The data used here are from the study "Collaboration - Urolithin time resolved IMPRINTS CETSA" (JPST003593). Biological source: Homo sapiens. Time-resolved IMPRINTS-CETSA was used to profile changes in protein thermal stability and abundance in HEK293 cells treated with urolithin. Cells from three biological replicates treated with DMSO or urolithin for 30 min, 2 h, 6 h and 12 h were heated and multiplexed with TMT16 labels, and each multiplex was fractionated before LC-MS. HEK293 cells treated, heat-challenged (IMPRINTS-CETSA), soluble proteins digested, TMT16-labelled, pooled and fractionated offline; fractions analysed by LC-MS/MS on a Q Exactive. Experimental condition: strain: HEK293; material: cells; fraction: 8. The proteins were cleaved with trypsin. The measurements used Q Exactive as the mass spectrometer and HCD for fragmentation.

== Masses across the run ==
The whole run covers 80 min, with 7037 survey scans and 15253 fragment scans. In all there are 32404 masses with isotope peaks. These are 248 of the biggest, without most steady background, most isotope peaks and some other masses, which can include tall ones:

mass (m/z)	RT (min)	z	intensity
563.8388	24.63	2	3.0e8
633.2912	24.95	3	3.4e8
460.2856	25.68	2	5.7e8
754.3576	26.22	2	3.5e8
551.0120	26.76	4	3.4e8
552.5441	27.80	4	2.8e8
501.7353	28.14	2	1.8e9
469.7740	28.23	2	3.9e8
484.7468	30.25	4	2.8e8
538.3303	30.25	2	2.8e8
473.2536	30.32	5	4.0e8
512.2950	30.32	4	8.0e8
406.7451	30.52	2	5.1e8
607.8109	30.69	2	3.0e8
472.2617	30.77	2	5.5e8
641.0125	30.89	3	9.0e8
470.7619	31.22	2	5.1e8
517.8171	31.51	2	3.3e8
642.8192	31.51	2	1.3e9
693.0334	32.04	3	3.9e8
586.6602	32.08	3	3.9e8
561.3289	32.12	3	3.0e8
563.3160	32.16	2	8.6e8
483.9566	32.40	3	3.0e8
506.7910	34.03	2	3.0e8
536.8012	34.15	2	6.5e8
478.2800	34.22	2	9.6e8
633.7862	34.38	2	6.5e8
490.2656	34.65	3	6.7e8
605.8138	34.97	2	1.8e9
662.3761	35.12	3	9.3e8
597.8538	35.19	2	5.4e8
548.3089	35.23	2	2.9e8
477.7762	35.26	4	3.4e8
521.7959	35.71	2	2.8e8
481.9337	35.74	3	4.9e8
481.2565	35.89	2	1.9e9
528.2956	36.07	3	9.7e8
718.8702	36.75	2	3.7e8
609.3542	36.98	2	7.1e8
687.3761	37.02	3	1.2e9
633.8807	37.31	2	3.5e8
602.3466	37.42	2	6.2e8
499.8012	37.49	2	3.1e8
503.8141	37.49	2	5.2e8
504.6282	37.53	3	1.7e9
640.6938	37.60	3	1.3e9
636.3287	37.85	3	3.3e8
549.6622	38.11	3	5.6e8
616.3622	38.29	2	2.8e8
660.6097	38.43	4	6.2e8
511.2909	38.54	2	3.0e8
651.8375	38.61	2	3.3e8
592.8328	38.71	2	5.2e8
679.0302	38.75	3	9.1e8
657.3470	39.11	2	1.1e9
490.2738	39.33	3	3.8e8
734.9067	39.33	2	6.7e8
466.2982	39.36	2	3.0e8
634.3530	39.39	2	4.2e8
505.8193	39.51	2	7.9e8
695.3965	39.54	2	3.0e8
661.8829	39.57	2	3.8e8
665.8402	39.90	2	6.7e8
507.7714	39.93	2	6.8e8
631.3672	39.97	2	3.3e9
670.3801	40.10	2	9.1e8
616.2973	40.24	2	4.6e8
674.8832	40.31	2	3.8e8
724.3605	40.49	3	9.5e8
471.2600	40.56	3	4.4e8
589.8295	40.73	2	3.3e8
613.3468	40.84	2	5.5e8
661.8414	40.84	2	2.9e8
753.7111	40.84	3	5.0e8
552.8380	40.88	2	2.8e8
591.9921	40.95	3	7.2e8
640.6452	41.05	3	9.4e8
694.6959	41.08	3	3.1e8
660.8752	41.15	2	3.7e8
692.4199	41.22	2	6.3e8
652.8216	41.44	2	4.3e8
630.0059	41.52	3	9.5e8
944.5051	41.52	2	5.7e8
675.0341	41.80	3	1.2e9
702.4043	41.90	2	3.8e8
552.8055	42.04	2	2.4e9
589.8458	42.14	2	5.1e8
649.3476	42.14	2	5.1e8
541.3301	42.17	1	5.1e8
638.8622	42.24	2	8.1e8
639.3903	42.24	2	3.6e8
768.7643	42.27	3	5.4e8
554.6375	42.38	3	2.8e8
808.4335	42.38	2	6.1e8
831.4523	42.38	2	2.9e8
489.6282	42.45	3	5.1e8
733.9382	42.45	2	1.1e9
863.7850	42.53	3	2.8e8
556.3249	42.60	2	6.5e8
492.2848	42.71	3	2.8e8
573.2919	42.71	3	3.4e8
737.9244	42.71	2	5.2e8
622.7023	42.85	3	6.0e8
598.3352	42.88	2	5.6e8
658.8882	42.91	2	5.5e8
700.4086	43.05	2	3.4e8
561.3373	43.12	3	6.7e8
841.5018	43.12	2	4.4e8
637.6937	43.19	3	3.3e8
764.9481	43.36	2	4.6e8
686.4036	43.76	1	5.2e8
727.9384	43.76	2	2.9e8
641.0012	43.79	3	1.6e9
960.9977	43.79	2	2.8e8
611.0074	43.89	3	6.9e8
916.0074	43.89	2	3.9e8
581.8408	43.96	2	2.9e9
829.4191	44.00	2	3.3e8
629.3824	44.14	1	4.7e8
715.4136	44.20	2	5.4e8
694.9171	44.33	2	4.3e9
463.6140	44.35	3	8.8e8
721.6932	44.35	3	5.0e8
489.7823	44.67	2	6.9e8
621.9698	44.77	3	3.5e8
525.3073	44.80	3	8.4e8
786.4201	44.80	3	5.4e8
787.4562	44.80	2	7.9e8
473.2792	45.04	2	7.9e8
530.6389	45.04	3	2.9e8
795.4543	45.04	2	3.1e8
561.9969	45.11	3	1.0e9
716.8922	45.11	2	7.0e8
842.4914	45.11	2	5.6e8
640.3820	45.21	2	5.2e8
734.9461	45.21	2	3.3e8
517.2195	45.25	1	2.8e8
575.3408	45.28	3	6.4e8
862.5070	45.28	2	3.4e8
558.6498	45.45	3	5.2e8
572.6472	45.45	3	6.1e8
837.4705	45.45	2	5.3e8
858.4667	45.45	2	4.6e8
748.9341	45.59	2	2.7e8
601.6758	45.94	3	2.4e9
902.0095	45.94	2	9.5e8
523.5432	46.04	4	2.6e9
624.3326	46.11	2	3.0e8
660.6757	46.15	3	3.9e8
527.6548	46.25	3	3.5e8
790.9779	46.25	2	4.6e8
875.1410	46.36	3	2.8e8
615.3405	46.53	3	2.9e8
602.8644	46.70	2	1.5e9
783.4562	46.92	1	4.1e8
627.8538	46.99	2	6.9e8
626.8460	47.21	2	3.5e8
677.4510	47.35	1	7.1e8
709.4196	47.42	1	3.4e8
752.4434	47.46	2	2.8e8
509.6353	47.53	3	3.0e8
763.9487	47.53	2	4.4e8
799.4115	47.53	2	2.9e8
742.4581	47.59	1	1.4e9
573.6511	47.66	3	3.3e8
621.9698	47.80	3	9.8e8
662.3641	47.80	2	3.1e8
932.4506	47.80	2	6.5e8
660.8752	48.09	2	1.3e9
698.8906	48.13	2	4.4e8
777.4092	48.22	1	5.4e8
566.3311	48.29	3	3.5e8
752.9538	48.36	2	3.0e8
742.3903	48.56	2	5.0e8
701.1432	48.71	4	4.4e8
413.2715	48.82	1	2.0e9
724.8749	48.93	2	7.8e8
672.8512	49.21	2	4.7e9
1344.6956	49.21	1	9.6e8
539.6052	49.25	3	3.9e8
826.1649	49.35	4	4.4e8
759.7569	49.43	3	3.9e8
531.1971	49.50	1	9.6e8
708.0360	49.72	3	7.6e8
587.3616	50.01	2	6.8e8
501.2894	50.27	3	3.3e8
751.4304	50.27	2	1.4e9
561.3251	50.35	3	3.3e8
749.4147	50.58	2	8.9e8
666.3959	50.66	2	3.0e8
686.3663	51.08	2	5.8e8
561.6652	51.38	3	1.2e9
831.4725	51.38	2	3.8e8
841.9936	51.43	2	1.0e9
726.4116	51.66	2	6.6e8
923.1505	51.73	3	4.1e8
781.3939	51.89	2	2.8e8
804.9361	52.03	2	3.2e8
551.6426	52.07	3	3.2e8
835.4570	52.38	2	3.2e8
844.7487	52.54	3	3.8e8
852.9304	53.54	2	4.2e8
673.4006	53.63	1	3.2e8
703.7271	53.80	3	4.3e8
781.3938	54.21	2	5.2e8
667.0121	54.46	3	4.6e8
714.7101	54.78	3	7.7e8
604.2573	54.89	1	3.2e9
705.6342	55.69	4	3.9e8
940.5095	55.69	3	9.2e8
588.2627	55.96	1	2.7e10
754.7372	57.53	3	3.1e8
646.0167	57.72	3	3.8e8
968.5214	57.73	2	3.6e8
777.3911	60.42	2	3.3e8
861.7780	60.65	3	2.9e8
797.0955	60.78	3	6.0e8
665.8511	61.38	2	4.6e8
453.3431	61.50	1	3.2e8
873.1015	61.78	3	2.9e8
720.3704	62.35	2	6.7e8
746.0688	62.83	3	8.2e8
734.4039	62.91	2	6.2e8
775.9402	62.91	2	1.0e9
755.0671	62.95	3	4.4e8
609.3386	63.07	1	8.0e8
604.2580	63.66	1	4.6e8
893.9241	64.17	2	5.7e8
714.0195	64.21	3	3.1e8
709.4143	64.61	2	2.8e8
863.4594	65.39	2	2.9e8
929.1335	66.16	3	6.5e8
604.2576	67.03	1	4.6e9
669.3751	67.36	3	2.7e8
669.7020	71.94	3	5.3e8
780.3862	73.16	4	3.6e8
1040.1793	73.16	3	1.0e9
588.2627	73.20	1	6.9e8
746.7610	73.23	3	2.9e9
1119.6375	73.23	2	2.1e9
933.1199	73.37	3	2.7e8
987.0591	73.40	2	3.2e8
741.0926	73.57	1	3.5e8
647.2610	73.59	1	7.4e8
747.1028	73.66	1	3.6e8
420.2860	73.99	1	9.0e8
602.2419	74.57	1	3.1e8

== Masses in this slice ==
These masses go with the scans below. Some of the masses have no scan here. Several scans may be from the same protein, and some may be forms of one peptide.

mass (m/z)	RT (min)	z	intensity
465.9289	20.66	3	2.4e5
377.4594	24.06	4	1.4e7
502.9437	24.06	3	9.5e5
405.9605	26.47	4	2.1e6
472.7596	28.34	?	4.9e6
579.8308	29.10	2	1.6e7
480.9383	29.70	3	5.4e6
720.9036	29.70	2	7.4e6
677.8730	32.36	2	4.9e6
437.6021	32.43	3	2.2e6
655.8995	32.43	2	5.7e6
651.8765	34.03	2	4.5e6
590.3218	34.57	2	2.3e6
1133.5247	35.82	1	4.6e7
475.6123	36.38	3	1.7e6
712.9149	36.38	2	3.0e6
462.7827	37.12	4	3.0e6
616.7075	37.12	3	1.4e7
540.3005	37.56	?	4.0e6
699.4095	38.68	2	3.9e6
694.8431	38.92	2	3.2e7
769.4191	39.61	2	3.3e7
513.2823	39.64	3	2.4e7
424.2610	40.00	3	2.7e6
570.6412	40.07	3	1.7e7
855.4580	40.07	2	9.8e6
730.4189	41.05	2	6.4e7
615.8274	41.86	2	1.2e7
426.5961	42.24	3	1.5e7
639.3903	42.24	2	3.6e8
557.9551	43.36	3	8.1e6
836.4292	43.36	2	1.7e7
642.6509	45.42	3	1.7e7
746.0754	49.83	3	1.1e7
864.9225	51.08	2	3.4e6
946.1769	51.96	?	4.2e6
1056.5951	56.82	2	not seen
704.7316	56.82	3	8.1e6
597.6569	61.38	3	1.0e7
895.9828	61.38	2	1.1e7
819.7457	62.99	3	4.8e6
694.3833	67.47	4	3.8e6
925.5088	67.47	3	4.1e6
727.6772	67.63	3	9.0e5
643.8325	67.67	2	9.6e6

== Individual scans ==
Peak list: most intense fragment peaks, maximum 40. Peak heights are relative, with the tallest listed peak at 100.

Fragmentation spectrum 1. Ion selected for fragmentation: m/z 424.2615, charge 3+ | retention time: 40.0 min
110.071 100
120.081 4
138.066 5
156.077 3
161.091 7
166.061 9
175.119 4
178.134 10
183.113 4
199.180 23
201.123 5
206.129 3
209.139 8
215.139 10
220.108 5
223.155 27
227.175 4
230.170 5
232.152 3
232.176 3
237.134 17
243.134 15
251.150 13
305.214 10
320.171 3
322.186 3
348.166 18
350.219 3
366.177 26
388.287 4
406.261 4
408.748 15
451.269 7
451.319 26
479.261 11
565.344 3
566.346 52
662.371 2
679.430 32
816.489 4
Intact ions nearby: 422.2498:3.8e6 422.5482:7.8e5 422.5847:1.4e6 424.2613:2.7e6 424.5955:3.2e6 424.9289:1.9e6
What each peak is:
451.319	y1
566.346	y2
679.430	y3
816.489	y4
408.748	y4 2+
227.175	b2
199.180	a2
209.139	VH-CO internal
215.139	LE-CO internal
223.155	HI-CO internal
237.134	VH internal
243.134	LE internal
251.150	HI internal
348.166	EVH-H2O internal
350.219	VHI internal
366.177	EVH internal
479.261	LEVH internal
110.071	imm H
305.214	tag ion
Rank 1: ILEVHIDK[+304.2071]
Estimated confidence: 0.99

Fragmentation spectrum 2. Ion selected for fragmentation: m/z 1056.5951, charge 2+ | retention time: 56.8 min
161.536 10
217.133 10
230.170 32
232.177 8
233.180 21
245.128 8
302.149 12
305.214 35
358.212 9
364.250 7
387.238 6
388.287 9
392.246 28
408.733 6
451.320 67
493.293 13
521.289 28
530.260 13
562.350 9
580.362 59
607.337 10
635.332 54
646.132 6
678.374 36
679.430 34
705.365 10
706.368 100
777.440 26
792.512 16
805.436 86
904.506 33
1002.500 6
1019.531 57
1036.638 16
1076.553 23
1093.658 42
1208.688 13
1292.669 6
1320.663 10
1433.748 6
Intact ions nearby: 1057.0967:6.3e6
What each peak is:
451.320	y1
580.362	y2
679.430	y3
792.512	y4
1036.638	y6
1093.658	y7
1208.688	y8
392.246	b1
521.289	b2
635.332	b3
706.368	b4
805.436	b5
904.506	b6
1019.531	b7
1076.553	b8
1320.663	b10
1433.748	b11
562.350	y2-H2O
1002.500	b7-NH3
364.250	a1
493.293	a2
607.337	a3
678.374	a4
777.440	a5
217.133	PF-CO internal
245.128	PF internal
302.149	GPF internal
358.212	PFL internal
305.214	tag ion
Rank 1: [+304.2071]-SENAVVDGPFLVEK[+304.2071]
Estimated confidence: 0.99

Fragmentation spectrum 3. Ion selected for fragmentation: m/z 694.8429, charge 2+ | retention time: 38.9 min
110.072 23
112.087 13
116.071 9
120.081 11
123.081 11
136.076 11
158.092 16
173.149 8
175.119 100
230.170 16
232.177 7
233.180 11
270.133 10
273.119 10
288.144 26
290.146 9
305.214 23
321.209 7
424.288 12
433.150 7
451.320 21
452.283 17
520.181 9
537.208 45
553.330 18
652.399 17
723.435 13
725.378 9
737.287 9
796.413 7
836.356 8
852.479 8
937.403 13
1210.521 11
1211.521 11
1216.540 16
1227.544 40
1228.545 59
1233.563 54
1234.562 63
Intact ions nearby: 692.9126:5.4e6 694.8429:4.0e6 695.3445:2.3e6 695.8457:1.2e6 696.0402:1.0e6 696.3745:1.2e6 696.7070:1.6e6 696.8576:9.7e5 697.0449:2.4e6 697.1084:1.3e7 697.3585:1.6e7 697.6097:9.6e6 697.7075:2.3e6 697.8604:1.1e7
What each peak is:
175.119	y1
290.146	y2
537.208	y4
737.287	y6
836.356	y7
937.403	y8
452.283	b1
553.330	b2
652.399	b3
723.435	b4
852.479	b5
158.092	y1-NH3
273.119	y2-NH3
433.150	y3-NH3
520.181	y4-NH3
424.288	a1
112.087	imm R-NH3
120.081	imm F
305.214	tag ion
Rank 1: [+304.2071]-FTVAESC[+57.0215]DR
Estimated confidence: 0.99

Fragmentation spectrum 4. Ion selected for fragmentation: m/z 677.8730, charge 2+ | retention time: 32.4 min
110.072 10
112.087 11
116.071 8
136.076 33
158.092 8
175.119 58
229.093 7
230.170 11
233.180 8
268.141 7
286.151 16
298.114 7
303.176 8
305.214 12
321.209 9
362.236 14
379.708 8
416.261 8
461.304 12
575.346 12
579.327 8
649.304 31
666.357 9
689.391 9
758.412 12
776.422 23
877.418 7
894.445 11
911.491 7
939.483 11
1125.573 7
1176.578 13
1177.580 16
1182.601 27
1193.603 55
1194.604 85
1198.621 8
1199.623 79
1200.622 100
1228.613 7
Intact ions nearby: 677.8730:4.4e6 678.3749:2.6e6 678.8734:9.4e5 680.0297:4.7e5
What each peak is:
175.119	y1
303.176	y2
416.261	y3
579.327	y4
666.357	y5
894.445	y7
362.236	b1
461.304	b2
575.346	b3
689.391	b4
776.422	b5
939.483	b6
158.092	y1-NH3
286.151	y2-NH3
877.418	y7-NH3
758.412	b5-H2O
911.491	a6
112.087	imm R-NH3
136.076	imm Y
305.214	tag ion
Rank 1: [+304.2071]-GVNNSYIQR
Estimated confidence: 0.99

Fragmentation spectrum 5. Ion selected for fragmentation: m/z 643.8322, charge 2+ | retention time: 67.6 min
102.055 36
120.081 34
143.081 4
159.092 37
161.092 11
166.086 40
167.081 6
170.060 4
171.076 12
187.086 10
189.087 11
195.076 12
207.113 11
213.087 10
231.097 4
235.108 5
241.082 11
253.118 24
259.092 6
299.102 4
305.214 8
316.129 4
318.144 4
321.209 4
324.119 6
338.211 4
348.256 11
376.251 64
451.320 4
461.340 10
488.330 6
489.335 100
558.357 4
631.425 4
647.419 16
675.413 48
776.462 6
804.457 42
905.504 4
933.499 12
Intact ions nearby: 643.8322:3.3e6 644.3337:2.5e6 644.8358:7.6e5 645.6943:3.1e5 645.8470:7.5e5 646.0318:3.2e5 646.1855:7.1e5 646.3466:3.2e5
What each peak is:
166.086	y1
253.118	y2
376.251	b1
489.335	b2
675.413	b3
804.457	b4
933.499	b5
235.108	y2-H2O
348.256	a1
461.340	a2
647.419	a3
776.462	a4
905.504	a5
161.092	TS-CO internal
171.076	TS-H2O internal
189.087	TS internal
213.087	ET-H2O internal
231.097	ET internal
241.082	EE-H2O internal
259.092	EE internal
316.129	WE internal
102.055	imm E
120.081	imm F
159.092	imm W
305.214	tag ion
Rank 1: [+304.2071]-ALWEETSF
Estimated confidence: 0.99

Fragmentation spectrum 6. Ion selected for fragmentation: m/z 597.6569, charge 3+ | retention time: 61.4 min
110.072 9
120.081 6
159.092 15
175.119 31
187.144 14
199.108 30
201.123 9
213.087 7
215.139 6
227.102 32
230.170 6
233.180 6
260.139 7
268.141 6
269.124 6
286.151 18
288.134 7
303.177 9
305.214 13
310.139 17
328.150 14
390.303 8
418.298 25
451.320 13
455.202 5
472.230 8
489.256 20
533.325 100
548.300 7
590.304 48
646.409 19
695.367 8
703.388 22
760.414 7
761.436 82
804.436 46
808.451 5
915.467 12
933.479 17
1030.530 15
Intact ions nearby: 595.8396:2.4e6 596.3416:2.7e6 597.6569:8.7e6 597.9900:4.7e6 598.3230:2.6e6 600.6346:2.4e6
What each peak is:
175.119	y1
303.177	y2
489.256	y3
590.304	y4
703.388	y5
804.436	y6
933.479	y7
1030.530	y8
418.298	b1
533.325	b2
646.409	b3
761.436	b4
286.151	y2-NH3
472.230	y3-NH3
915.467	y7-H2O
390.303	a1
187.144	TI-CO internal
199.108	PE-CO internal
213.087	DP internal
215.139	TI internal
227.102	PE internal
260.139	TW-CO internal
288.134	TW internal
310.139	PET-H2O internal
328.150	PET internal
159.092	imm W
305.214	tag ion
Rank 1: [+304.2071]-LDIDPETITWQR
Estimated confidence: 0.99

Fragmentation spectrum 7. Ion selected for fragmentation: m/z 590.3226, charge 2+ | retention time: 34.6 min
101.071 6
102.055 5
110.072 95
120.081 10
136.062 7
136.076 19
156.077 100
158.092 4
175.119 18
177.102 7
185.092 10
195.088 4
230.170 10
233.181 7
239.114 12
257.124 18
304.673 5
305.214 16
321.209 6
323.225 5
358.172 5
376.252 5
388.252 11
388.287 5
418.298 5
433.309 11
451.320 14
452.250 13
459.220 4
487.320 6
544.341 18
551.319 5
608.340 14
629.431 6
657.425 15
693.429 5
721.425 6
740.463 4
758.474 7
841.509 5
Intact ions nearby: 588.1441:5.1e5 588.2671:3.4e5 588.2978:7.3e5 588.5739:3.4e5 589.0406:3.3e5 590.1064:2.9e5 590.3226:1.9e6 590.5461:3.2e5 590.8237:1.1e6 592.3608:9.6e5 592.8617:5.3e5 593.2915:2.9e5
What each peak is:
156.077	y1
257.124	y2
358.172	y3
459.220	y4
452.250	b1
551.319	b2
608.340	b3
721.425	b4
239.114	y2-H2O
487.320	b2-CH4SO
544.341	b3-CH4SO
657.425	b4-CH4SO
758.474	b5-CH4SO
693.429	a4
110.072	imm H
305.214	tag ion
Rank 1: [+304.2071]-M[+15.9949]VGLTTTH
Estimated confidence: 0.99

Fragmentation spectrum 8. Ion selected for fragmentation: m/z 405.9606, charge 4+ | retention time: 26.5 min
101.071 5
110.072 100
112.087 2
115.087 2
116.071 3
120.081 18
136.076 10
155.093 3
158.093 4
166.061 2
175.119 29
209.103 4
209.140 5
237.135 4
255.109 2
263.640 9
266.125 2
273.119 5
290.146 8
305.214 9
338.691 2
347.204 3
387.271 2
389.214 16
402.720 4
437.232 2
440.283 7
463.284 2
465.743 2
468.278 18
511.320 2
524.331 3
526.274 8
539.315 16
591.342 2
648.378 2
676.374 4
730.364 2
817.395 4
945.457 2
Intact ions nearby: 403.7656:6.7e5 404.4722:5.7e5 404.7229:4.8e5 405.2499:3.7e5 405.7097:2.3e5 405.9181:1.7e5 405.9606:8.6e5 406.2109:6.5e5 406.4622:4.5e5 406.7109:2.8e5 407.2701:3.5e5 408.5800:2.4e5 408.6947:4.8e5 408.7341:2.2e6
What each peak is:
175.119	y1
290.146	y2
389.214	y3
526.274	y4
263.640	y4 2+
730.364	y6
817.395	y7
945.457	y8
468.278	b1
539.315	b2
676.374	b3
338.691	b3 2+
402.720	b4 2+
158.093	y1-NH3
273.119	y2-NH3
437.232	b5-H2O 2+
465.743	b6-H2O 2+
440.283	a1
511.320	a2
648.378	a3
209.103	AH internal
209.140	HV-CO internal
237.135	HV internal
266.125	HQ internal
101.071	imm Q
110.072	imm H
112.087	imm R-NH3
120.081	imm F
136.076	imm Y
305.214	tag ion
Rank 1: [+304.2071]-YAHQSGFHVDR
Estimated confidence: 0.99

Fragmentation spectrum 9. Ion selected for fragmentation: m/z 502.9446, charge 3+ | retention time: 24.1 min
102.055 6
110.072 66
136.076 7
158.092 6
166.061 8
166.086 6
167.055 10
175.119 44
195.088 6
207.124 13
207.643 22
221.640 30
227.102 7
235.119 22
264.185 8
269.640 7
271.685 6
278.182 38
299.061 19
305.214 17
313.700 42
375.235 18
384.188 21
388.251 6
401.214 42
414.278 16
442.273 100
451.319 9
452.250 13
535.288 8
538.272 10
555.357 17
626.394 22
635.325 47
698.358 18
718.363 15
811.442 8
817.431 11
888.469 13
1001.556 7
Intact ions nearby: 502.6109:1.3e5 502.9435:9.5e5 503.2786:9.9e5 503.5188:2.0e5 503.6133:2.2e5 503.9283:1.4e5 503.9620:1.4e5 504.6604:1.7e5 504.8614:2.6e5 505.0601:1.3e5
What each peak is:
175.119	y1
401.214	y3
538.272	y4
269.640	y4 2+
635.325	y5
442.273	b1
221.640	b1 2+
555.357	b2
278.182	b2 2+
626.394	b3
313.700	b3 2+
158.092	y1-NH3
384.188	y3-NH3
718.363	y6-CH4SO
817.431	y7-CH4SO
888.469	y8-CH4SO
1001.556	y9-CH4SO
414.278	a1
207.124	PH-CO internal
227.102	PE internal
235.119	PH internal
102.055	imm E
110.072	imm H
305.214	tag ion
Rank 1: [+304.2071]-HLAVM[+15.9949]PHPER
Estimated confidence: 0.99

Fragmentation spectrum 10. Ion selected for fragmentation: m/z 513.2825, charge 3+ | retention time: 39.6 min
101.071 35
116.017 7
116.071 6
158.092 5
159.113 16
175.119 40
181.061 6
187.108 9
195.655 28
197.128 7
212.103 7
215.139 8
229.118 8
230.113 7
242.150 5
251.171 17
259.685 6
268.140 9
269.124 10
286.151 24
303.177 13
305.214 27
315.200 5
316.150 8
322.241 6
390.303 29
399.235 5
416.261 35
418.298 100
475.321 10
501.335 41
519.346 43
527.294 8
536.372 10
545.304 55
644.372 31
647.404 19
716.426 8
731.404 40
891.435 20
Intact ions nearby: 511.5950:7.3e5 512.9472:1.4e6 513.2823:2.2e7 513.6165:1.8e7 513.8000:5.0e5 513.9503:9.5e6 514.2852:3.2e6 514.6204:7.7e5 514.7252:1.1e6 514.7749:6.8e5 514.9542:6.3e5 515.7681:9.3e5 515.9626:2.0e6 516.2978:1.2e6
What each peak is:
175.119	y1
303.177	y2
416.261	y3
545.304	y4
644.372	y5
731.404	y6
891.435	y7
418.298	b1
519.346	b2
647.404	b3
158.092	y1-NH3
286.151	y2-NH3
399.235	y3-NH3
527.294	y4-H2O
501.335	b2-H2O
390.303	a1
159.113	SV-CO internal
187.108	SV internal
212.103	TQ-H2O internal
229.118	VE internal
230.113	TQ internal
242.150	IQ internal
316.150	SVE internal
101.071	imm Q
305.214	tag ion
Rank 1: [+304.2071]-ITQC[+57.0215]SVEIQR
Estimated confidence: 0.99

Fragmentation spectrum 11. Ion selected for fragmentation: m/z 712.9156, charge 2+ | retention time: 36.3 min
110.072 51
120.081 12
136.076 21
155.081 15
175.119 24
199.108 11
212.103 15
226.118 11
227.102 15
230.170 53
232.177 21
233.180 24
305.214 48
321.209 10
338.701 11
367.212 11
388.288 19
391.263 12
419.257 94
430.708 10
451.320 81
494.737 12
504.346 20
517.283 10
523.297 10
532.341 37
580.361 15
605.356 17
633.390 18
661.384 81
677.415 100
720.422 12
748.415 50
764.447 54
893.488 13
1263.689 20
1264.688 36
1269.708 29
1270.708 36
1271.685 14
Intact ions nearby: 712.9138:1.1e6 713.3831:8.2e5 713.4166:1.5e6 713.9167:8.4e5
What each peak is:
451.320	y1
580.361	y2
677.415	y3
764.447	y4
893.488	y5
419.257	b1
532.341	b2
661.384	b3
748.415	b4
391.263	a1
504.346	a2
633.390	a3
720.422	a4
199.108	PE-CO internal
227.102	PE internal
305.214	tag ion
Rank 1: [+304.2071]-NLESPEK[+304.2071]
Estimated confidence: 0.99

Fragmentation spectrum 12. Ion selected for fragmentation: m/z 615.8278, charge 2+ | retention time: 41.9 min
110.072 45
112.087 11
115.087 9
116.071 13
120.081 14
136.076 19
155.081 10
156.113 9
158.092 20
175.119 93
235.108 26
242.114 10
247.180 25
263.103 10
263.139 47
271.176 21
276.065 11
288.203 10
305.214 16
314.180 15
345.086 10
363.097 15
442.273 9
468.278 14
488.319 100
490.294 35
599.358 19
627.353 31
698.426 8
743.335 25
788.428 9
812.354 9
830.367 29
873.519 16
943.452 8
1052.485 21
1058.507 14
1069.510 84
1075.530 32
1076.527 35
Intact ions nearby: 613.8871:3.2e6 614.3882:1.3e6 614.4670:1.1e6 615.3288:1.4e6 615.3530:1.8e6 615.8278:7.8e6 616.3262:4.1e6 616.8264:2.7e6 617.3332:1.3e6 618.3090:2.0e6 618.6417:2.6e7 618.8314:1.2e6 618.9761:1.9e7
What each peak is:
175.119	y1
288.203	y2
488.319	y4
468.278	b1
743.335	b3
830.367	b4
943.452	b5
158.092	y1-NH3
271.176	y2-NH3
812.354	b4-H2O
345.086	C[+57.0215]DS-H2O internal
363.097	C[+57.0215]DS internal
112.087	imm R-NH3
136.076	imm Y
305.214	tag ion
Rank 1: [+304.2071]-YC[+57.0215]DSILR
Estimated confidence: 0.99

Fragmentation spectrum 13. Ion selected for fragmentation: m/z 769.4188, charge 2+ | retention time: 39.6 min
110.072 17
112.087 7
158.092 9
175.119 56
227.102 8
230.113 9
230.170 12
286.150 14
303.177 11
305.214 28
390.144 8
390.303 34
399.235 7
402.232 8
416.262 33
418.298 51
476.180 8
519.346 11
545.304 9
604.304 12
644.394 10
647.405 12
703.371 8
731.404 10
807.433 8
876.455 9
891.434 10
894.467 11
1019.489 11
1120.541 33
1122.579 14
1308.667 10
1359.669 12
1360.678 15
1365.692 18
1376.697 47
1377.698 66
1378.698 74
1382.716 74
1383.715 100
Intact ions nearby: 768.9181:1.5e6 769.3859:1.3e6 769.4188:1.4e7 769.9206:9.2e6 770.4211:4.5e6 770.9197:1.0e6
Same neutral mass as scan 10, in a different charge state and at about the same time. The peaks in common include that scan's b2, b3, y1, y2, y3, y4, y6 and y7.
What each peak is:
175.119	y1
303.177	y2
416.262	y3
545.304	y4
731.404	y6
891.434	y7
1019.489	y8
1120.541	y9
418.298	b1
519.346	b2
647.405	b3
807.433	b4
894.467	b5
1122.579	b7
158.092	y1-NH3
286.150	y2-NH3
399.235	y3-NH3
876.455	b5-H2O
390.303	a1
390.144	TQC[+57.0215] internal
476.180	C[+57.0215]SVE internal
112.087	imm R-NH3
305.214	tag ion
Rank 1: [+304.2071]-ITQC[+57.0215]SVEIQR
Estimated confidence: 0.99

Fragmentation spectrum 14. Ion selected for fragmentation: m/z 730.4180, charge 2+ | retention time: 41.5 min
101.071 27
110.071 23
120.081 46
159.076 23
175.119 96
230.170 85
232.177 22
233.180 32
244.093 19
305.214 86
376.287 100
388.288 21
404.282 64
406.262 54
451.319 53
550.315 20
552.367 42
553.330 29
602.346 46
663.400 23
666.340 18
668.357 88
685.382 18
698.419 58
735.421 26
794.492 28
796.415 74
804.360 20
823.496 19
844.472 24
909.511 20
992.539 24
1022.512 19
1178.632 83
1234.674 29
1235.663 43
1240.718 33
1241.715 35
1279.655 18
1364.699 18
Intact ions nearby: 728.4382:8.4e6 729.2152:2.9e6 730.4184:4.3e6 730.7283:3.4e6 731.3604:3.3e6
What each peak is:
451.319	y1
552.367	y2
794.492	y4
909.511	y5
404.282	b1
666.340	b3
663.400	y3-H2O
602.346	b3-CH4SO
844.472	b5-CH4SO
376.287	a1
698.419	precursor-CH4SO 2+
305.214	tag ion
Rank 1: [+304.2071]-VM[+15.9949]DLETK[+304.2071]
Estimated confidence: 0.99
Probable second peptide in the scan: [+304.2071]-TFDQLTPEESK[+304.2071]ER/3 at m/z 730.06, with y1 175.119, b2 553.330, b3 668.357, b4 796.415, y4 823.496, y7 1178.632

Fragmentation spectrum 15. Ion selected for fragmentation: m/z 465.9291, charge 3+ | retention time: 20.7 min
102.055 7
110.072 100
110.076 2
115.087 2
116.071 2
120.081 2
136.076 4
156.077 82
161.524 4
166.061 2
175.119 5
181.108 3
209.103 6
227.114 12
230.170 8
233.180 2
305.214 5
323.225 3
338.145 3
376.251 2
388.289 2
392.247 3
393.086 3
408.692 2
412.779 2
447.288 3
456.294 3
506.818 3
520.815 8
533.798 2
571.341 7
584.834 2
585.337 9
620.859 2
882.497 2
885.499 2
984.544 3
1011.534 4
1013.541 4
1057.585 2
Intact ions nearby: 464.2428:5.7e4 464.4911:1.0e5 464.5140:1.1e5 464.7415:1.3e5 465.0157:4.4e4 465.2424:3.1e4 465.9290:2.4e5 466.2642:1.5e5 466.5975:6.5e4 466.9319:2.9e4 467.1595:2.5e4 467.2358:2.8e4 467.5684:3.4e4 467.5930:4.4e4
What each peak is:
156.077	y1
227.114	y2
392.247	b1
412.779	b2 2+
456.294	b3 2+
520.815	b4 2+
585.337	b5 2+
620.859	b6 2+
209.103	y2-H2O
338.145	y3-H2O
447.288	b3-H2O 2+
102.055	imm E
110.072	imm H
305.214	tag ion
Rank 1: [+304.2071]-SK[+304.2071]SEEAH
Estimated confidence: 0.99

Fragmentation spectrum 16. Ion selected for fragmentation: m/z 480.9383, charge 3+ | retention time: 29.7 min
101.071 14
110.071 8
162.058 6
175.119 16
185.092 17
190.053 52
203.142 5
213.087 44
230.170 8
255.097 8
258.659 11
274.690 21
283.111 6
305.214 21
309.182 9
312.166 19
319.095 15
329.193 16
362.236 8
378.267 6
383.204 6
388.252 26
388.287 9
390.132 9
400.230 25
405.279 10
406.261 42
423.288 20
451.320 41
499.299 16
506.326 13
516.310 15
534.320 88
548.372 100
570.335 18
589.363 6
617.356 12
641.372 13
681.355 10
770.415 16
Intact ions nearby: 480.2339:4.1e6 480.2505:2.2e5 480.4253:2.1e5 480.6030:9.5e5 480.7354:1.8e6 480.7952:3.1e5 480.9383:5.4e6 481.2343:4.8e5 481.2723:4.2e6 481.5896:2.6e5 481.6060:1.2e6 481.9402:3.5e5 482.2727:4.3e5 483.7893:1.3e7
What each peak is:
451.320	y1
548.372	y2
274.690	y2 2+
406.261	b1
534.320	b2
681.355	b3
516.310	b2-H2O
617.356	b3-CH4SO
378.267	a1
506.326	a2
185.092	PD-CO internal
213.087	PD internal
101.071	imm Q
305.214	tag ion
Rank 1: [+304.2071]-TQM[+15.9949]PDPK[+304.2071]
Estimated confidence: 0.99

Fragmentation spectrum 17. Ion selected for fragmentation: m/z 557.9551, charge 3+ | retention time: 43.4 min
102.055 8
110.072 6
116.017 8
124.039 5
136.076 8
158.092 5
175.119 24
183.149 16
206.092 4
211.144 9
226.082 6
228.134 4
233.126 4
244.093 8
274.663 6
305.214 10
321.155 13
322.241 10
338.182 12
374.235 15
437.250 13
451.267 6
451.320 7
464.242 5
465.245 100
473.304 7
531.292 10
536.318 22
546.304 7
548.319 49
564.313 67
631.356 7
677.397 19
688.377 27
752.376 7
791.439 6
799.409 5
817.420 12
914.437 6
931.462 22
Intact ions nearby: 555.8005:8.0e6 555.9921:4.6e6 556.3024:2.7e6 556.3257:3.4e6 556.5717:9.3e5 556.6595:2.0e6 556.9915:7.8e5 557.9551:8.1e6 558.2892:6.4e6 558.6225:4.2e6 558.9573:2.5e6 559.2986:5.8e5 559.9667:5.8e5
What each peak is:
175.119	y1
338.182	y2
451.267	y3
548.319	y4
274.663	y4 2+
752.376	y6
465.245	b1
564.313	b2
677.397	b3
791.439	b4
158.092	y1-NH3
321.155	y2-NH3
531.292	y4-NH3
631.356	y5-CH4SO
688.377	y6-CH4SO
817.420	y7-CH4SO
931.462	y8-CH4SO
546.304	b2-H2O
437.250	a1
536.318	a2
183.149	PI-CO internal
211.144	PI internal
226.082	NE-H2O internal
228.134	LN internal
244.093	NE internal
102.055	imm E
136.076	imm Y
305.214	tag ion
Rank 1: [+304.2071]-C[+57.0215]VLNEGM[+15.9949]PIYR
Estimated confidence: 0.99

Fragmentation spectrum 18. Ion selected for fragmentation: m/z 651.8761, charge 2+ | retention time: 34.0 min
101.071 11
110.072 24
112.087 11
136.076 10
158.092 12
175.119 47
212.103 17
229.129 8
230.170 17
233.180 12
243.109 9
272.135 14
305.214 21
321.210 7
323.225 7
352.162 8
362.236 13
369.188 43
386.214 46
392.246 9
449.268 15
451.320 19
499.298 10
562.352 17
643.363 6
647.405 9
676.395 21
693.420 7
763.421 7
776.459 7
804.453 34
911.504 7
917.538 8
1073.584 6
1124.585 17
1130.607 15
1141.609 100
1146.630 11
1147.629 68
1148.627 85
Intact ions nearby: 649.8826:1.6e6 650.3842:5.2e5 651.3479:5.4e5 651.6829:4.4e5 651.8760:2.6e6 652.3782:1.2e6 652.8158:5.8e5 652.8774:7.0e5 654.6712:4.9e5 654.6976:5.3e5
What each peak is:
175.119	y1
386.214	y3
499.298	y4
911.504	y8
392.246	b1
449.268	b2
562.352	b3
676.395	b4
804.453	b5
917.538	b6
158.092	y1-NH3
272.135	y2-NH3
369.188	y3-NH3
776.459	a5
643.363	precursor-NH3 2+
101.071	imm Q
112.087	imm R-NH3
305.214	tag ion
Rank 1: [+304.2071]-SGLNQIPNR
Estimated confidence: 0.99

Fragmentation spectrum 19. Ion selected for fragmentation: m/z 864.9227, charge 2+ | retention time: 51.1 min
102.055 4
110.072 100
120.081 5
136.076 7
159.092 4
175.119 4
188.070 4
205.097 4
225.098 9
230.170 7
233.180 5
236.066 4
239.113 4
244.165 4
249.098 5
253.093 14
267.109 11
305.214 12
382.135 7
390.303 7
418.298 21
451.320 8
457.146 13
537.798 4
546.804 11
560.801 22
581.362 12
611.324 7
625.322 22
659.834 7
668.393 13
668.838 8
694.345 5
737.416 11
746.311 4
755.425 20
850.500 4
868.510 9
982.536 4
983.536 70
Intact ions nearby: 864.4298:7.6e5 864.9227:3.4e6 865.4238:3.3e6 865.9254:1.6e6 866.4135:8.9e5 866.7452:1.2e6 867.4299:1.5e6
What each peak is:
205.097	y1
746.311	y6
418.298	b1
581.362	b2
668.393	b3
755.425	b4
868.510	b5
983.536	b6
560.801	b7 2+
625.322	b8 2+
668.838	b9 2+
737.416	b4-H2O
850.500	b5-H2O
659.834	b9-H2O 2+
390.303	a1
225.098	DH-CO internal
239.113	HE-CO internal
249.098	HE-H2O internal
253.093	DH internal
267.109	HE internal
382.135	DHE internal
102.055	imm E
110.072	imm H
136.076	imm Y
159.092	imm W
305.214	tag ion
Rank 1: [+304.2071]-LYSSIDHESSTW
Estimated confidence: 0.99

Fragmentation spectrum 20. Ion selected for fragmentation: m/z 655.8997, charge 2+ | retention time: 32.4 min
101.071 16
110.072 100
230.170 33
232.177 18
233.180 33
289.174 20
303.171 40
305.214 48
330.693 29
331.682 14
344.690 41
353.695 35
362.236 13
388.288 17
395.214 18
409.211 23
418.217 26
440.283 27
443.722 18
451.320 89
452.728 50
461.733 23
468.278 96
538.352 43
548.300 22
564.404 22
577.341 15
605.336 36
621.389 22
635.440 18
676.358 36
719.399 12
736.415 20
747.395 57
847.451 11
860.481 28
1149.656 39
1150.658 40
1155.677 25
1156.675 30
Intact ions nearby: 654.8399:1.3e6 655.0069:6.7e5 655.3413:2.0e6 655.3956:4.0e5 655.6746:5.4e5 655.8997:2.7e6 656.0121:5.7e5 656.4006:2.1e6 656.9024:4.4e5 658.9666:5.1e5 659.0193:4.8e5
What each peak is:
451.320	y1
564.404	y2
635.440	y3
362.236	b1
548.300	b3
676.358	b4
747.395	b5
860.481	b6
719.399	a5
101.071	imm Q
305.214	tag ion
Rank 1: [+304.2071]-GGEQAIK[+304.2071]
Estimated confidence: 0.99

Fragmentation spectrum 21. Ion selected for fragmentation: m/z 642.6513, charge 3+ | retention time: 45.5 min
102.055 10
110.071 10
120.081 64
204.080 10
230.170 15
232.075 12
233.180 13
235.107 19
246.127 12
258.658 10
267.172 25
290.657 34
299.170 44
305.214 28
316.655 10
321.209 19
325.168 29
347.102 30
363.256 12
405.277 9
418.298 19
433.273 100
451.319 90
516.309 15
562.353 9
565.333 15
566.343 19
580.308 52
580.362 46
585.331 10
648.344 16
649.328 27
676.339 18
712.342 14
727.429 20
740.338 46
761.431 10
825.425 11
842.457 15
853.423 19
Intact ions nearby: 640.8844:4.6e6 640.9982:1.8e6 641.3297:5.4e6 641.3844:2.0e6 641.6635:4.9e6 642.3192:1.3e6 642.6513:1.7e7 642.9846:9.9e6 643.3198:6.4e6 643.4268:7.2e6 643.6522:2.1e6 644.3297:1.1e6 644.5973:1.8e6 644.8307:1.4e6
What each peak is:
451.319	y1
580.362	y2
727.429	y3
842.457	y4
433.273	b1
580.308	b2
740.338	b3
853.423	b4
562.353	y2-H2O
825.425	y4-NH3
516.309	b2-CH4SO
676.339	b3-CH4SO
405.277	a1
712.342	a3
204.080	C[+57.0215]A-CO internal
232.075	C[+57.0215]A internal
347.102	C[+57.0215]AD internal
102.055	imm E
120.081	imm F
305.214	tag ion
Rank 1: [+304.2071]-QM[+15.9949]C[+57.0215]IC[+57.0215]ADFEK[+304.2071]
Estimated confidence: 0.99

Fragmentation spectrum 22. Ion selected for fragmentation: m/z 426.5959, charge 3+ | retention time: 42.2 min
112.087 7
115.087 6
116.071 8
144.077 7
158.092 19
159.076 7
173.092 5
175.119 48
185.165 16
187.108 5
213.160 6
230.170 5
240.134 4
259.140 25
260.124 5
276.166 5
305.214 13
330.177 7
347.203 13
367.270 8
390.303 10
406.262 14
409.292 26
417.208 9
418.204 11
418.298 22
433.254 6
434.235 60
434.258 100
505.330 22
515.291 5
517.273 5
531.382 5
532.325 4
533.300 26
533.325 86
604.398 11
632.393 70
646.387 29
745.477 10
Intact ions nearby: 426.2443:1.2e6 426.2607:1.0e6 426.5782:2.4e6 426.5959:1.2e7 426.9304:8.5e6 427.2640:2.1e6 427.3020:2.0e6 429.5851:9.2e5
What each peak is:
175.119	y1
276.166	y2
347.203	y3
434.235	y4
533.300	y5
646.387	y6
434.258	b1
533.325	b2
632.393	b3
745.477	b4
158.092	y1-NH3
259.140	y2-NH3
330.177	y3-NH3
417.208	y4-NH3
515.291	y5-H2O
406.262	a1
505.330	a2
604.398	a3
159.076	SA internal
173.092	AT internal
185.165	VI-CO internal
187.108	VS internal
213.160	VI internal
260.124	SAT internal
112.087	imm R-NH3
305.214	tag ion
Rank 1: [+304.2071]-EVVIVSATR
Estimated confidence: 0.99

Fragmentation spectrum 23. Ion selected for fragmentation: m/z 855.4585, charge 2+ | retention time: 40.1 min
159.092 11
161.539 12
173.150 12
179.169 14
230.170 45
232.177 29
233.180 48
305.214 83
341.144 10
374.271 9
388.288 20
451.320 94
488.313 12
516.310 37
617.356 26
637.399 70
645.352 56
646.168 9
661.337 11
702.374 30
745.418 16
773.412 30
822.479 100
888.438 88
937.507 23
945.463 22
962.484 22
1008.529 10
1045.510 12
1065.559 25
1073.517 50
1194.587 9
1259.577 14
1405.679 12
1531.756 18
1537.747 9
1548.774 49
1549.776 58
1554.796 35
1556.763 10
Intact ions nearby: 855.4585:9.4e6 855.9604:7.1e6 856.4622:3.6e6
What each peak is:
451.320	y1
637.399	y2
822.479	y4
937.507	y5
1065.559	y7
516.310	b2
645.352	b3
702.374	b4
773.412	b5
888.438	b6
945.463	b7
1073.517	b8
374.271	a1
488.313	a2
617.356	a3
745.418	a5
159.092	imm W
305.214	tag ion
Rank 1: [+304.2071]-PNEGADGQWK[+304.2071]
Estimated confidence: 0.99

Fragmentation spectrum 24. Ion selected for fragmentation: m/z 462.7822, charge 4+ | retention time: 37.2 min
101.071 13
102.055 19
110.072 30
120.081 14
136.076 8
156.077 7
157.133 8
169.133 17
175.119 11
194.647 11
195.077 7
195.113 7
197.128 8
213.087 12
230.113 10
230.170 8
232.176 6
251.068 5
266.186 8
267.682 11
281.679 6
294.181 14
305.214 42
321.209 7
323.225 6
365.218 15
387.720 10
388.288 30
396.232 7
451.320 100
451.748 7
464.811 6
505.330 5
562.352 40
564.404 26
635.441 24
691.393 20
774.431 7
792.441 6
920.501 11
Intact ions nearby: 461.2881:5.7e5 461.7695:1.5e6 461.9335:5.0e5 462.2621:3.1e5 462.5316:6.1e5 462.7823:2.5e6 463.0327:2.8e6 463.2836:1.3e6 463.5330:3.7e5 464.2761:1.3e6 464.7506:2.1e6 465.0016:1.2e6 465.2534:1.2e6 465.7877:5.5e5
What each peak is:
451.320	y1
564.404	y2
635.441	y3
464.811	y6 2+
562.352	b2
281.679	b2 2+
691.393	b3
792.441	b4
920.501	b5
774.431	b4-H2O
387.720	b4-H2O 2+
451.748	b5-H2O 2+
169.133	PV-CO internal
195.113	PP internal
197.128	PV internal
230.113	TQ internal
294.181	PPV internal
365.218	PPVA internal
101.071	imm Q
102.055	imm E
305.214	tag ion
Rank 1: K[+304.2071]EETQPPVALK[+304.2071]
Estimated confidence: 0.95

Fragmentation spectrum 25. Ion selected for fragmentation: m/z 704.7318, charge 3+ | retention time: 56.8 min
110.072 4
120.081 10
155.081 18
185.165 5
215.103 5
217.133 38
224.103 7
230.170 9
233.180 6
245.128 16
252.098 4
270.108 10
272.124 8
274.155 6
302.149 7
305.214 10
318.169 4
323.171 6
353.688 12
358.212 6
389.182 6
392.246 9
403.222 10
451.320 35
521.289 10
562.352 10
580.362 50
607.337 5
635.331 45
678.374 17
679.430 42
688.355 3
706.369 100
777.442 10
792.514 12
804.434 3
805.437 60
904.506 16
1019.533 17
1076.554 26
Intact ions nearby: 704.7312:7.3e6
Same neutral mass as scan 2, in a different charge state and at about the same time. The peaks in common include scan 2's b5, b6, b7, b8, y1, y2, y3 and y4.
What each peak is:
451.320	y1
580.362	y2
679.430	y3
792.514	y4
392.246	b1
521.289	b2
635.331	b3
706.369	b4
805.437	b5
904.506	b6
1019.533	b7
1076.554	b8
562.352	y2-H2O
688.355	b4-H2O
607.337	a3
678.374	a4
777.442	a5
155.081	GP internal
215.103	VD internal
217.133	PF-CO internal
245.128	PF internal
270.108	DGP internal
272.124	VDG internal
302.149	GPF internal
358.212	PFL internal
120.081	imm F
305.214	tag ion
Rank 1: [+304.2071]-SENAVVDGPFLVEK[+304.2071]
Estimated confidence: 0.99

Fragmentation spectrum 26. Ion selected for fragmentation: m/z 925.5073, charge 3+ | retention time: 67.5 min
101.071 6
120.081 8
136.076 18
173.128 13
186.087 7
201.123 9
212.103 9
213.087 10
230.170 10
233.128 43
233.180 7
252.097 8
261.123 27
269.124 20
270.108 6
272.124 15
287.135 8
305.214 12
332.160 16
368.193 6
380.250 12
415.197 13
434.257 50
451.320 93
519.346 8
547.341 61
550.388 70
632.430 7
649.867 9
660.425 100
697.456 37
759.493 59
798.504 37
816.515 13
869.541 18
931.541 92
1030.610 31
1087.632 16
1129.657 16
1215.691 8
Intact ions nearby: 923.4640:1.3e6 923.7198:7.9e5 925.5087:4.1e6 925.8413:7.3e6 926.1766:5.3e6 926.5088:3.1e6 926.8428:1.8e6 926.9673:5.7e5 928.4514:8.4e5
What each peak is:
451.320	y1
550.388	y2
697.456	y3
798.504	y4
869.541	y5
1129.657	y7
434.257	b1
547.341	b2
660.425	b3
759.493	b4
816.515	b5
931.541	b6
1030.610	b7
1087.632	b8
1215.691	b9
519.346	a2
632.430	a3
173.128	TV-CO internal
186.087	GQ internal
201.123	TV internal
213.087	DP internal
233.128	PY-CO internal
261.123	PY internal
269.124	GQT-H2O internal
272.124	VGD internal
287.135	GQT internal
332.160	PYA internal
101.071	imm Q
120.081	imm F
136.076	imm Y
305.214	tag ion
Rank 1: [+304.2071]-EILVGDVGQTVDDPYATFVK[+304.2071]
Estimated confidence: 0.99

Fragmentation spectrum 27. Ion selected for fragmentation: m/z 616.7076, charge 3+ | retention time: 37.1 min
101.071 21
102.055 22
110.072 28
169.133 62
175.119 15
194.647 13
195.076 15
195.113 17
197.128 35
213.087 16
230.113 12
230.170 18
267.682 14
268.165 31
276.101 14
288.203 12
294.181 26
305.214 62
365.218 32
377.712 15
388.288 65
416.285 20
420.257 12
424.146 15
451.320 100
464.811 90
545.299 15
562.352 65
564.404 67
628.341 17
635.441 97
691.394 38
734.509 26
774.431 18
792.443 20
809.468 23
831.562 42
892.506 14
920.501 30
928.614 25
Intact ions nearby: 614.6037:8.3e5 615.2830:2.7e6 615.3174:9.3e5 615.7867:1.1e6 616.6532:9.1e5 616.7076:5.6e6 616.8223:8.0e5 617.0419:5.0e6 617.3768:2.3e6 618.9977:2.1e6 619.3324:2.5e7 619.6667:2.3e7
Same neutral mass as scan 24, at another charge and at about the same time. Recurring here: that scan's b2, b3, b4, b5, y1, y2, y3 and y6 2+.
What each peak is:
451.320	y1
564.404	y2
635.441	y3
734.509	y4
831.562	y5
416.285	y5 2+
928.614	y6
464.811	y6 2+
562.352	b2
691.394	b3
792.443	b4
920.501	b5
774.431	b4-H2O
892.506	a5
169.133	PV-CO internal
195.113	PP internal
197.128	PV internal
230.113	TQ internal
268.165	PVA internal
294.181	PPV internal
365.218	PPVA internal
101.071	imm Q
102.055	imm E
305.214	tag ion
Rank 1: K[+304.2071]EETQPPVALK[+304.2071]
Estimated confidence: 0.98

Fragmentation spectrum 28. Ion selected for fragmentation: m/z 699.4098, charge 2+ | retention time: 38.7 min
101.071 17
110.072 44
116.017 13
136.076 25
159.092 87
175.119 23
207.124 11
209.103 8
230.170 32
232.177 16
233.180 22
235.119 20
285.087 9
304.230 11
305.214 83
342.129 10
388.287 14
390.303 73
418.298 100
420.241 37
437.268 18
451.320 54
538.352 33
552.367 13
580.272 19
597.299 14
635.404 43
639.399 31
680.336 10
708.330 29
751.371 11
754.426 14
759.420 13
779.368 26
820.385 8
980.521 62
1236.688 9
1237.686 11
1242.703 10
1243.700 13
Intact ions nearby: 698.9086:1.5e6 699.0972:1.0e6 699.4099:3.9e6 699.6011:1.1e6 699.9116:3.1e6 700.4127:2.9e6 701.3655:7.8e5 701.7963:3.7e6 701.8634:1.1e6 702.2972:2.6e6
What each peak is:
451.320	y1
552.367	y2
639.399	y3
754.426	y4
980.521	y6
418.298	b1
759.420	b4
390.303	a1
342.129	PED internal
305.214	tag ion
Rank 1: [+304.2071]-LPEDSTK[+304.2071]
Estimated confidence: 0.99

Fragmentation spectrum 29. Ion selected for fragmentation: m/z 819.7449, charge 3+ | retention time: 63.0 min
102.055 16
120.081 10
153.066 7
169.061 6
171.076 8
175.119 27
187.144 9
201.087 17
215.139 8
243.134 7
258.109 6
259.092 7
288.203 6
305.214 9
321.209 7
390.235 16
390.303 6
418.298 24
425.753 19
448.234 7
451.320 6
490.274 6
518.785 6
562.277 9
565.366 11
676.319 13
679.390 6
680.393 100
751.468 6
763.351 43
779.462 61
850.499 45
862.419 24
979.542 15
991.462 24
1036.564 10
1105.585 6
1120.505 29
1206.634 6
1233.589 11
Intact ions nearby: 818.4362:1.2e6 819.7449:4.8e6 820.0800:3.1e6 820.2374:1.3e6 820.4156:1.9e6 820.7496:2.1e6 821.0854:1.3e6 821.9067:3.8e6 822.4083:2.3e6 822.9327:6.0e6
What each peak is:
175.119	y1
288.203	y2
448.234	y3
562.277	y4
676.319	y5
763.351	y6
862.419	y7
991.462	y8
1120.505	y9
1233.589	y10
418.298	b1
565.366	b2
680.393	b3
779.462	b4
850.499	b5
979.542	b6
1036.564	b7
1105.585	b8-H2O
1206.634	b9-H2O
390.303	a1
751.468	a4
187.144	TL-CO internal
201.087	AE internal
215.139	TL internal
243.134	LE internal
258.109	AEG internal
259.092	EE internal
102.055	imm E
120.081	imm F
305.214	tag ion
Rank 1: [+304.2071]-LFDVAEGSTLEEVSNNC[+57.0215]IR
Estimated confidence: 0.99

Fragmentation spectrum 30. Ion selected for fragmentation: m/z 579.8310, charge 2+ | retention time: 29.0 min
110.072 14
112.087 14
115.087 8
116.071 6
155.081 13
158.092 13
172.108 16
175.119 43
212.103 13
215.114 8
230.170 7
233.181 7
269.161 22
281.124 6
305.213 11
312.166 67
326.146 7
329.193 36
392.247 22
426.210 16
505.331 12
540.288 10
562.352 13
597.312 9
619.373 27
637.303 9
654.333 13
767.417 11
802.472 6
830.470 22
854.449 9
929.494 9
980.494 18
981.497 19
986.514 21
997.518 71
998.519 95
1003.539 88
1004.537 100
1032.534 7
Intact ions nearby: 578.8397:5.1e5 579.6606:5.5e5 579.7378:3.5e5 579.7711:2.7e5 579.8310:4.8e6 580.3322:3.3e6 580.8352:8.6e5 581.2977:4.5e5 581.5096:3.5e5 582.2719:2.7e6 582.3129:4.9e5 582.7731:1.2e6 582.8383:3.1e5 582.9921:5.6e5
What each peak is:
175.119	y1
329.193	y3
540.288	y5
597.312	y6
654.333	y7
767.417	y8
392.247	b1
505.331	b2
562.352	b3
619.373	b4
830.470	b6
158.092	y1-NH3
215.114	y2-NH3
312.166	y3-NH3
426.210	y4-NH3
637.303	y7-NH3
802.472	a6
212.103	GGP internal
326.146	GGPN internal
112.087	imm R-NH3
305.213	tag ion
Rank 1: [+304.2071]-SIGGPNPGR
Estimated confidence: 0.99

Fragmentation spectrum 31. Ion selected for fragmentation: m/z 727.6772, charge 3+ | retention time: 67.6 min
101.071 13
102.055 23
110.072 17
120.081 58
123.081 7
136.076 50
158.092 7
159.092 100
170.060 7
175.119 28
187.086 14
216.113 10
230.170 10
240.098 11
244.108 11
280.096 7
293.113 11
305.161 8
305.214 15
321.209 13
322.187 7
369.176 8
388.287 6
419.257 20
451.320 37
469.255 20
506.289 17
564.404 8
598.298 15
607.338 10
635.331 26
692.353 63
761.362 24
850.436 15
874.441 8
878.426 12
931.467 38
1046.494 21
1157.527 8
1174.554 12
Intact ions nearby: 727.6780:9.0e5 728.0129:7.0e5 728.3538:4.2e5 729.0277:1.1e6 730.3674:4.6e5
What each peak is:
175.119	y1
322.187	y2
469.255	y3
598.298	y4
761.362	y5
874.441	y6
931.467	y7
1046.494	y8
1174.554	y9
419.257	b1
506.289	b2
635.331	b3
692.353	b4
878.426	b5
158.092	y1-NH3
305.161	y2-NH3
1157.527	y9-NH3
607.338	a3
850.436	a5
216.113	GW-CO internal
244.108	GW internal
293.113	YE internal
101.071	imm Q
102.055	imm E
120.081	imm F
136.076	imm Y
159.092	imm W
305.214	tag ion
Rank 1: [+304.2071]-NSEGWEQN[+0.9840]GLYEFFR
Estimated confidence: 0.99

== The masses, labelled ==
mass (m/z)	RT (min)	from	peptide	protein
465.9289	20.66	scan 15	[+304.2071]-SK[+304.2071]SEEAH	SERBP1
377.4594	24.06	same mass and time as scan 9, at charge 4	[+304.2071]-HLAVM[+15.9949]PHPER	PFAS
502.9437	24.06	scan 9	[+304.2071]-HLAVM[+15.9949]PHPER	PFAS
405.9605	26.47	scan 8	[+304.2071]-YAHQSGFHVDR	IARS1
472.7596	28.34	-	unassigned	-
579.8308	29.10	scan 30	[+304.2071]-SIGGPNPGR	NHLRC2
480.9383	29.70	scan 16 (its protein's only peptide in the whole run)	[+304.2071]-TQM[+15.9949]PDPK[+304.2071]	ZNF706 (rests on one peptide)
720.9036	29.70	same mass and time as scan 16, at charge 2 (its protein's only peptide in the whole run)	[+304.2071]-TQM[+15.9949]PDPK[+304.2071]	ZNF706 (rests on one peptide)
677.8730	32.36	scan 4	[+304.2071]-GVNNSYIQR	PDE5A
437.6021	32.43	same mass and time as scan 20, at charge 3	[+304.2071]-GGEQAIK[+304.2071]	DNAJA1 (or a close relative)
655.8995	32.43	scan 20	[+304.2071]-GGEQAIK[+304.2071]	DNAJA1 (or a close relative)
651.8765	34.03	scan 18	[+304.2071]-SGLNQIPNR	PRPF8
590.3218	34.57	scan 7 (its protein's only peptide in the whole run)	[+304.2071]-M[+15.9949]VGLTTTH	EPM2AIP1 (rests on one peptide)
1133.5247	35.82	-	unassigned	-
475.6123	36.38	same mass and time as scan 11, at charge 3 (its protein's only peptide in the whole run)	[+304.2071]-NLESPEK[+304.2071]	CHML (rests on one peptide)
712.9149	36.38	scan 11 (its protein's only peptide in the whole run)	[+304.2071]-NLESPEK[+304.2071]	CHML (rests on one peptide)
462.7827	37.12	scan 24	K[+304.2071]EETQPPVALK[+304.2071]	SERBP1
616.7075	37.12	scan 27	K[+304.2071]EETQPPVALK[+304.2071]	SERBP1
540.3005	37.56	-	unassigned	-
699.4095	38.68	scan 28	[+304.2071]-LPEDSTK[+304.2071]	NUDCD1
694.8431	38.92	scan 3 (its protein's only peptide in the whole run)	[+304.2071]-FTVAESC[+57.0215]DR	TLE3 (rests on one peptide)
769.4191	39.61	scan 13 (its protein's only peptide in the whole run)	[+304.2071]-ITQC[+57.0215]SVEIQR	STX7 (rests on one peptide)
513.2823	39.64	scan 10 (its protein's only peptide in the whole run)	[+304.2071]-ITQC[+57.0215]SVEIQR	STX7 (rests on one peptide)
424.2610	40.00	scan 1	ILEVHIDK[+304.2071]	DNAJA1
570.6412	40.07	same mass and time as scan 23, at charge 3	[+304.2071]-PNEGADGQWK[+304.2071]	SERBP1
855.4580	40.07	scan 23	[+304.2071]-PNEGADGQWK[+304.2071]	SERBP1
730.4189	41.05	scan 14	[+304.2071]-VM[+15.9949]DLETK[+304.2071]	NHLRC2
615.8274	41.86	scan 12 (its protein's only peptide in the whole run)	[+304.2071]-YC[+57.0215]DSILR	BRD3 (rests on one peptide)
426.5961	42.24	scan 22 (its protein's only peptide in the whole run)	[+304.2071]-EVVIVSATR	ACAT1 (rests on one peptide)
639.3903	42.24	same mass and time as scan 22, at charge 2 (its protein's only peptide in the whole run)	[+304.2071]-EVVIVSATR	ACAT1 (rests on one peptide)
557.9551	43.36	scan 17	[+304.2071]-C[+57.0215]VLNEGM[+15.9949]PIYR	DNAJA1
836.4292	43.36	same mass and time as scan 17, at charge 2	[+304.2071]-C[+57.0215]VLNEGM[+15.9949]PIYR	DNAJA1
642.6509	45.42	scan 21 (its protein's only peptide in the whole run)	[+304.2071]-QM[+15.9949]C[+57.0215]IC[+57.0215]ADFEK[+304.2071]	DARS1 (rests on one peptide)
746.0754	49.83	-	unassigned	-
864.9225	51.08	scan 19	[+304.2071]-LYSSIDHESSTW	NUDCD1
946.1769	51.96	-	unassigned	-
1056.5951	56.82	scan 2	[+304.2071]-SENAVVDGPFLVEK[+304.2071]	NHLRC2
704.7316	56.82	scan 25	[+304.2071]-SENAVVDGPFLVEK[+304.2071]	NHLRC2
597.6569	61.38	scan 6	[+304.2071]-LDIDPETITWQR	MTHFD1
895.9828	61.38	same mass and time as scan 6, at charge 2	[+304.2071]-LDIDPETITWQR	MTHFD1
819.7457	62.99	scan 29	[+304.2071]-LFDVAEGSTLEEVSNNC[+57.0215]IR	PDE5A
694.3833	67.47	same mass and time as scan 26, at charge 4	[+304.2071]-EILVGDVGQTVDDPYATFVK[+304.2071]	CFL1
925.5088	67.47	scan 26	[+304.2071]-EILVGDVGQTVDDPYATFVK[+304.2071]	CFL1
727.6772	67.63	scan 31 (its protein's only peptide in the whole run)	[+304.2071]-NSEGWEQN[+0.9840]GLYEFFR	CHERP (rests on one peptide)
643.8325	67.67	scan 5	[+304.2071]-ALWEETSF	PFAS

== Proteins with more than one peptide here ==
- Scans 1, 17 and 20: 3 peptides of DnaJ homolog subfamily A member 1 (DNAJA1, P31689). These scans cover residues 67-73, 207-214 and 302-312 of its 397 residues. 1 of the peptides could also come from a close relative.
- Scans 2, 14, 25 and 30: 3 peptides of NHL repeat-containing protein 2 (NHLRC2, Q8NBF2). These scans cover residues 260-268, 558-564 and 574-587 of its 726 residues.
- Scans 4 and 29: 2 peptides of cGMP-specific 3',5'-cyclic phosphodiesterase (PDE5A, O76074). These scans cover residues 204-222 and 659-667 of its 875 residues.
- Scans 5 and 9: 2 peptides of Phosphoribosylformylglycinamidine synthase (PFAS, O15067). These scans cover residues 1009-1016 and 1291-1300 of its 1338 residues.
- Scans 15, 23, 24 and 27: 3 peptides of SERPINE1 mRNA-binding protein 1 (SERBP1, Q8NC51). These scans cover residues 92-102, 311-320 and 328-334 of its 408 residues.
- Scans 19 and 28: 2 peptides of NudC domain-containing protein 1 (NUDCD1, Q96RS6). These scans cover residues 293-299 and 325-336 of its 583 residues.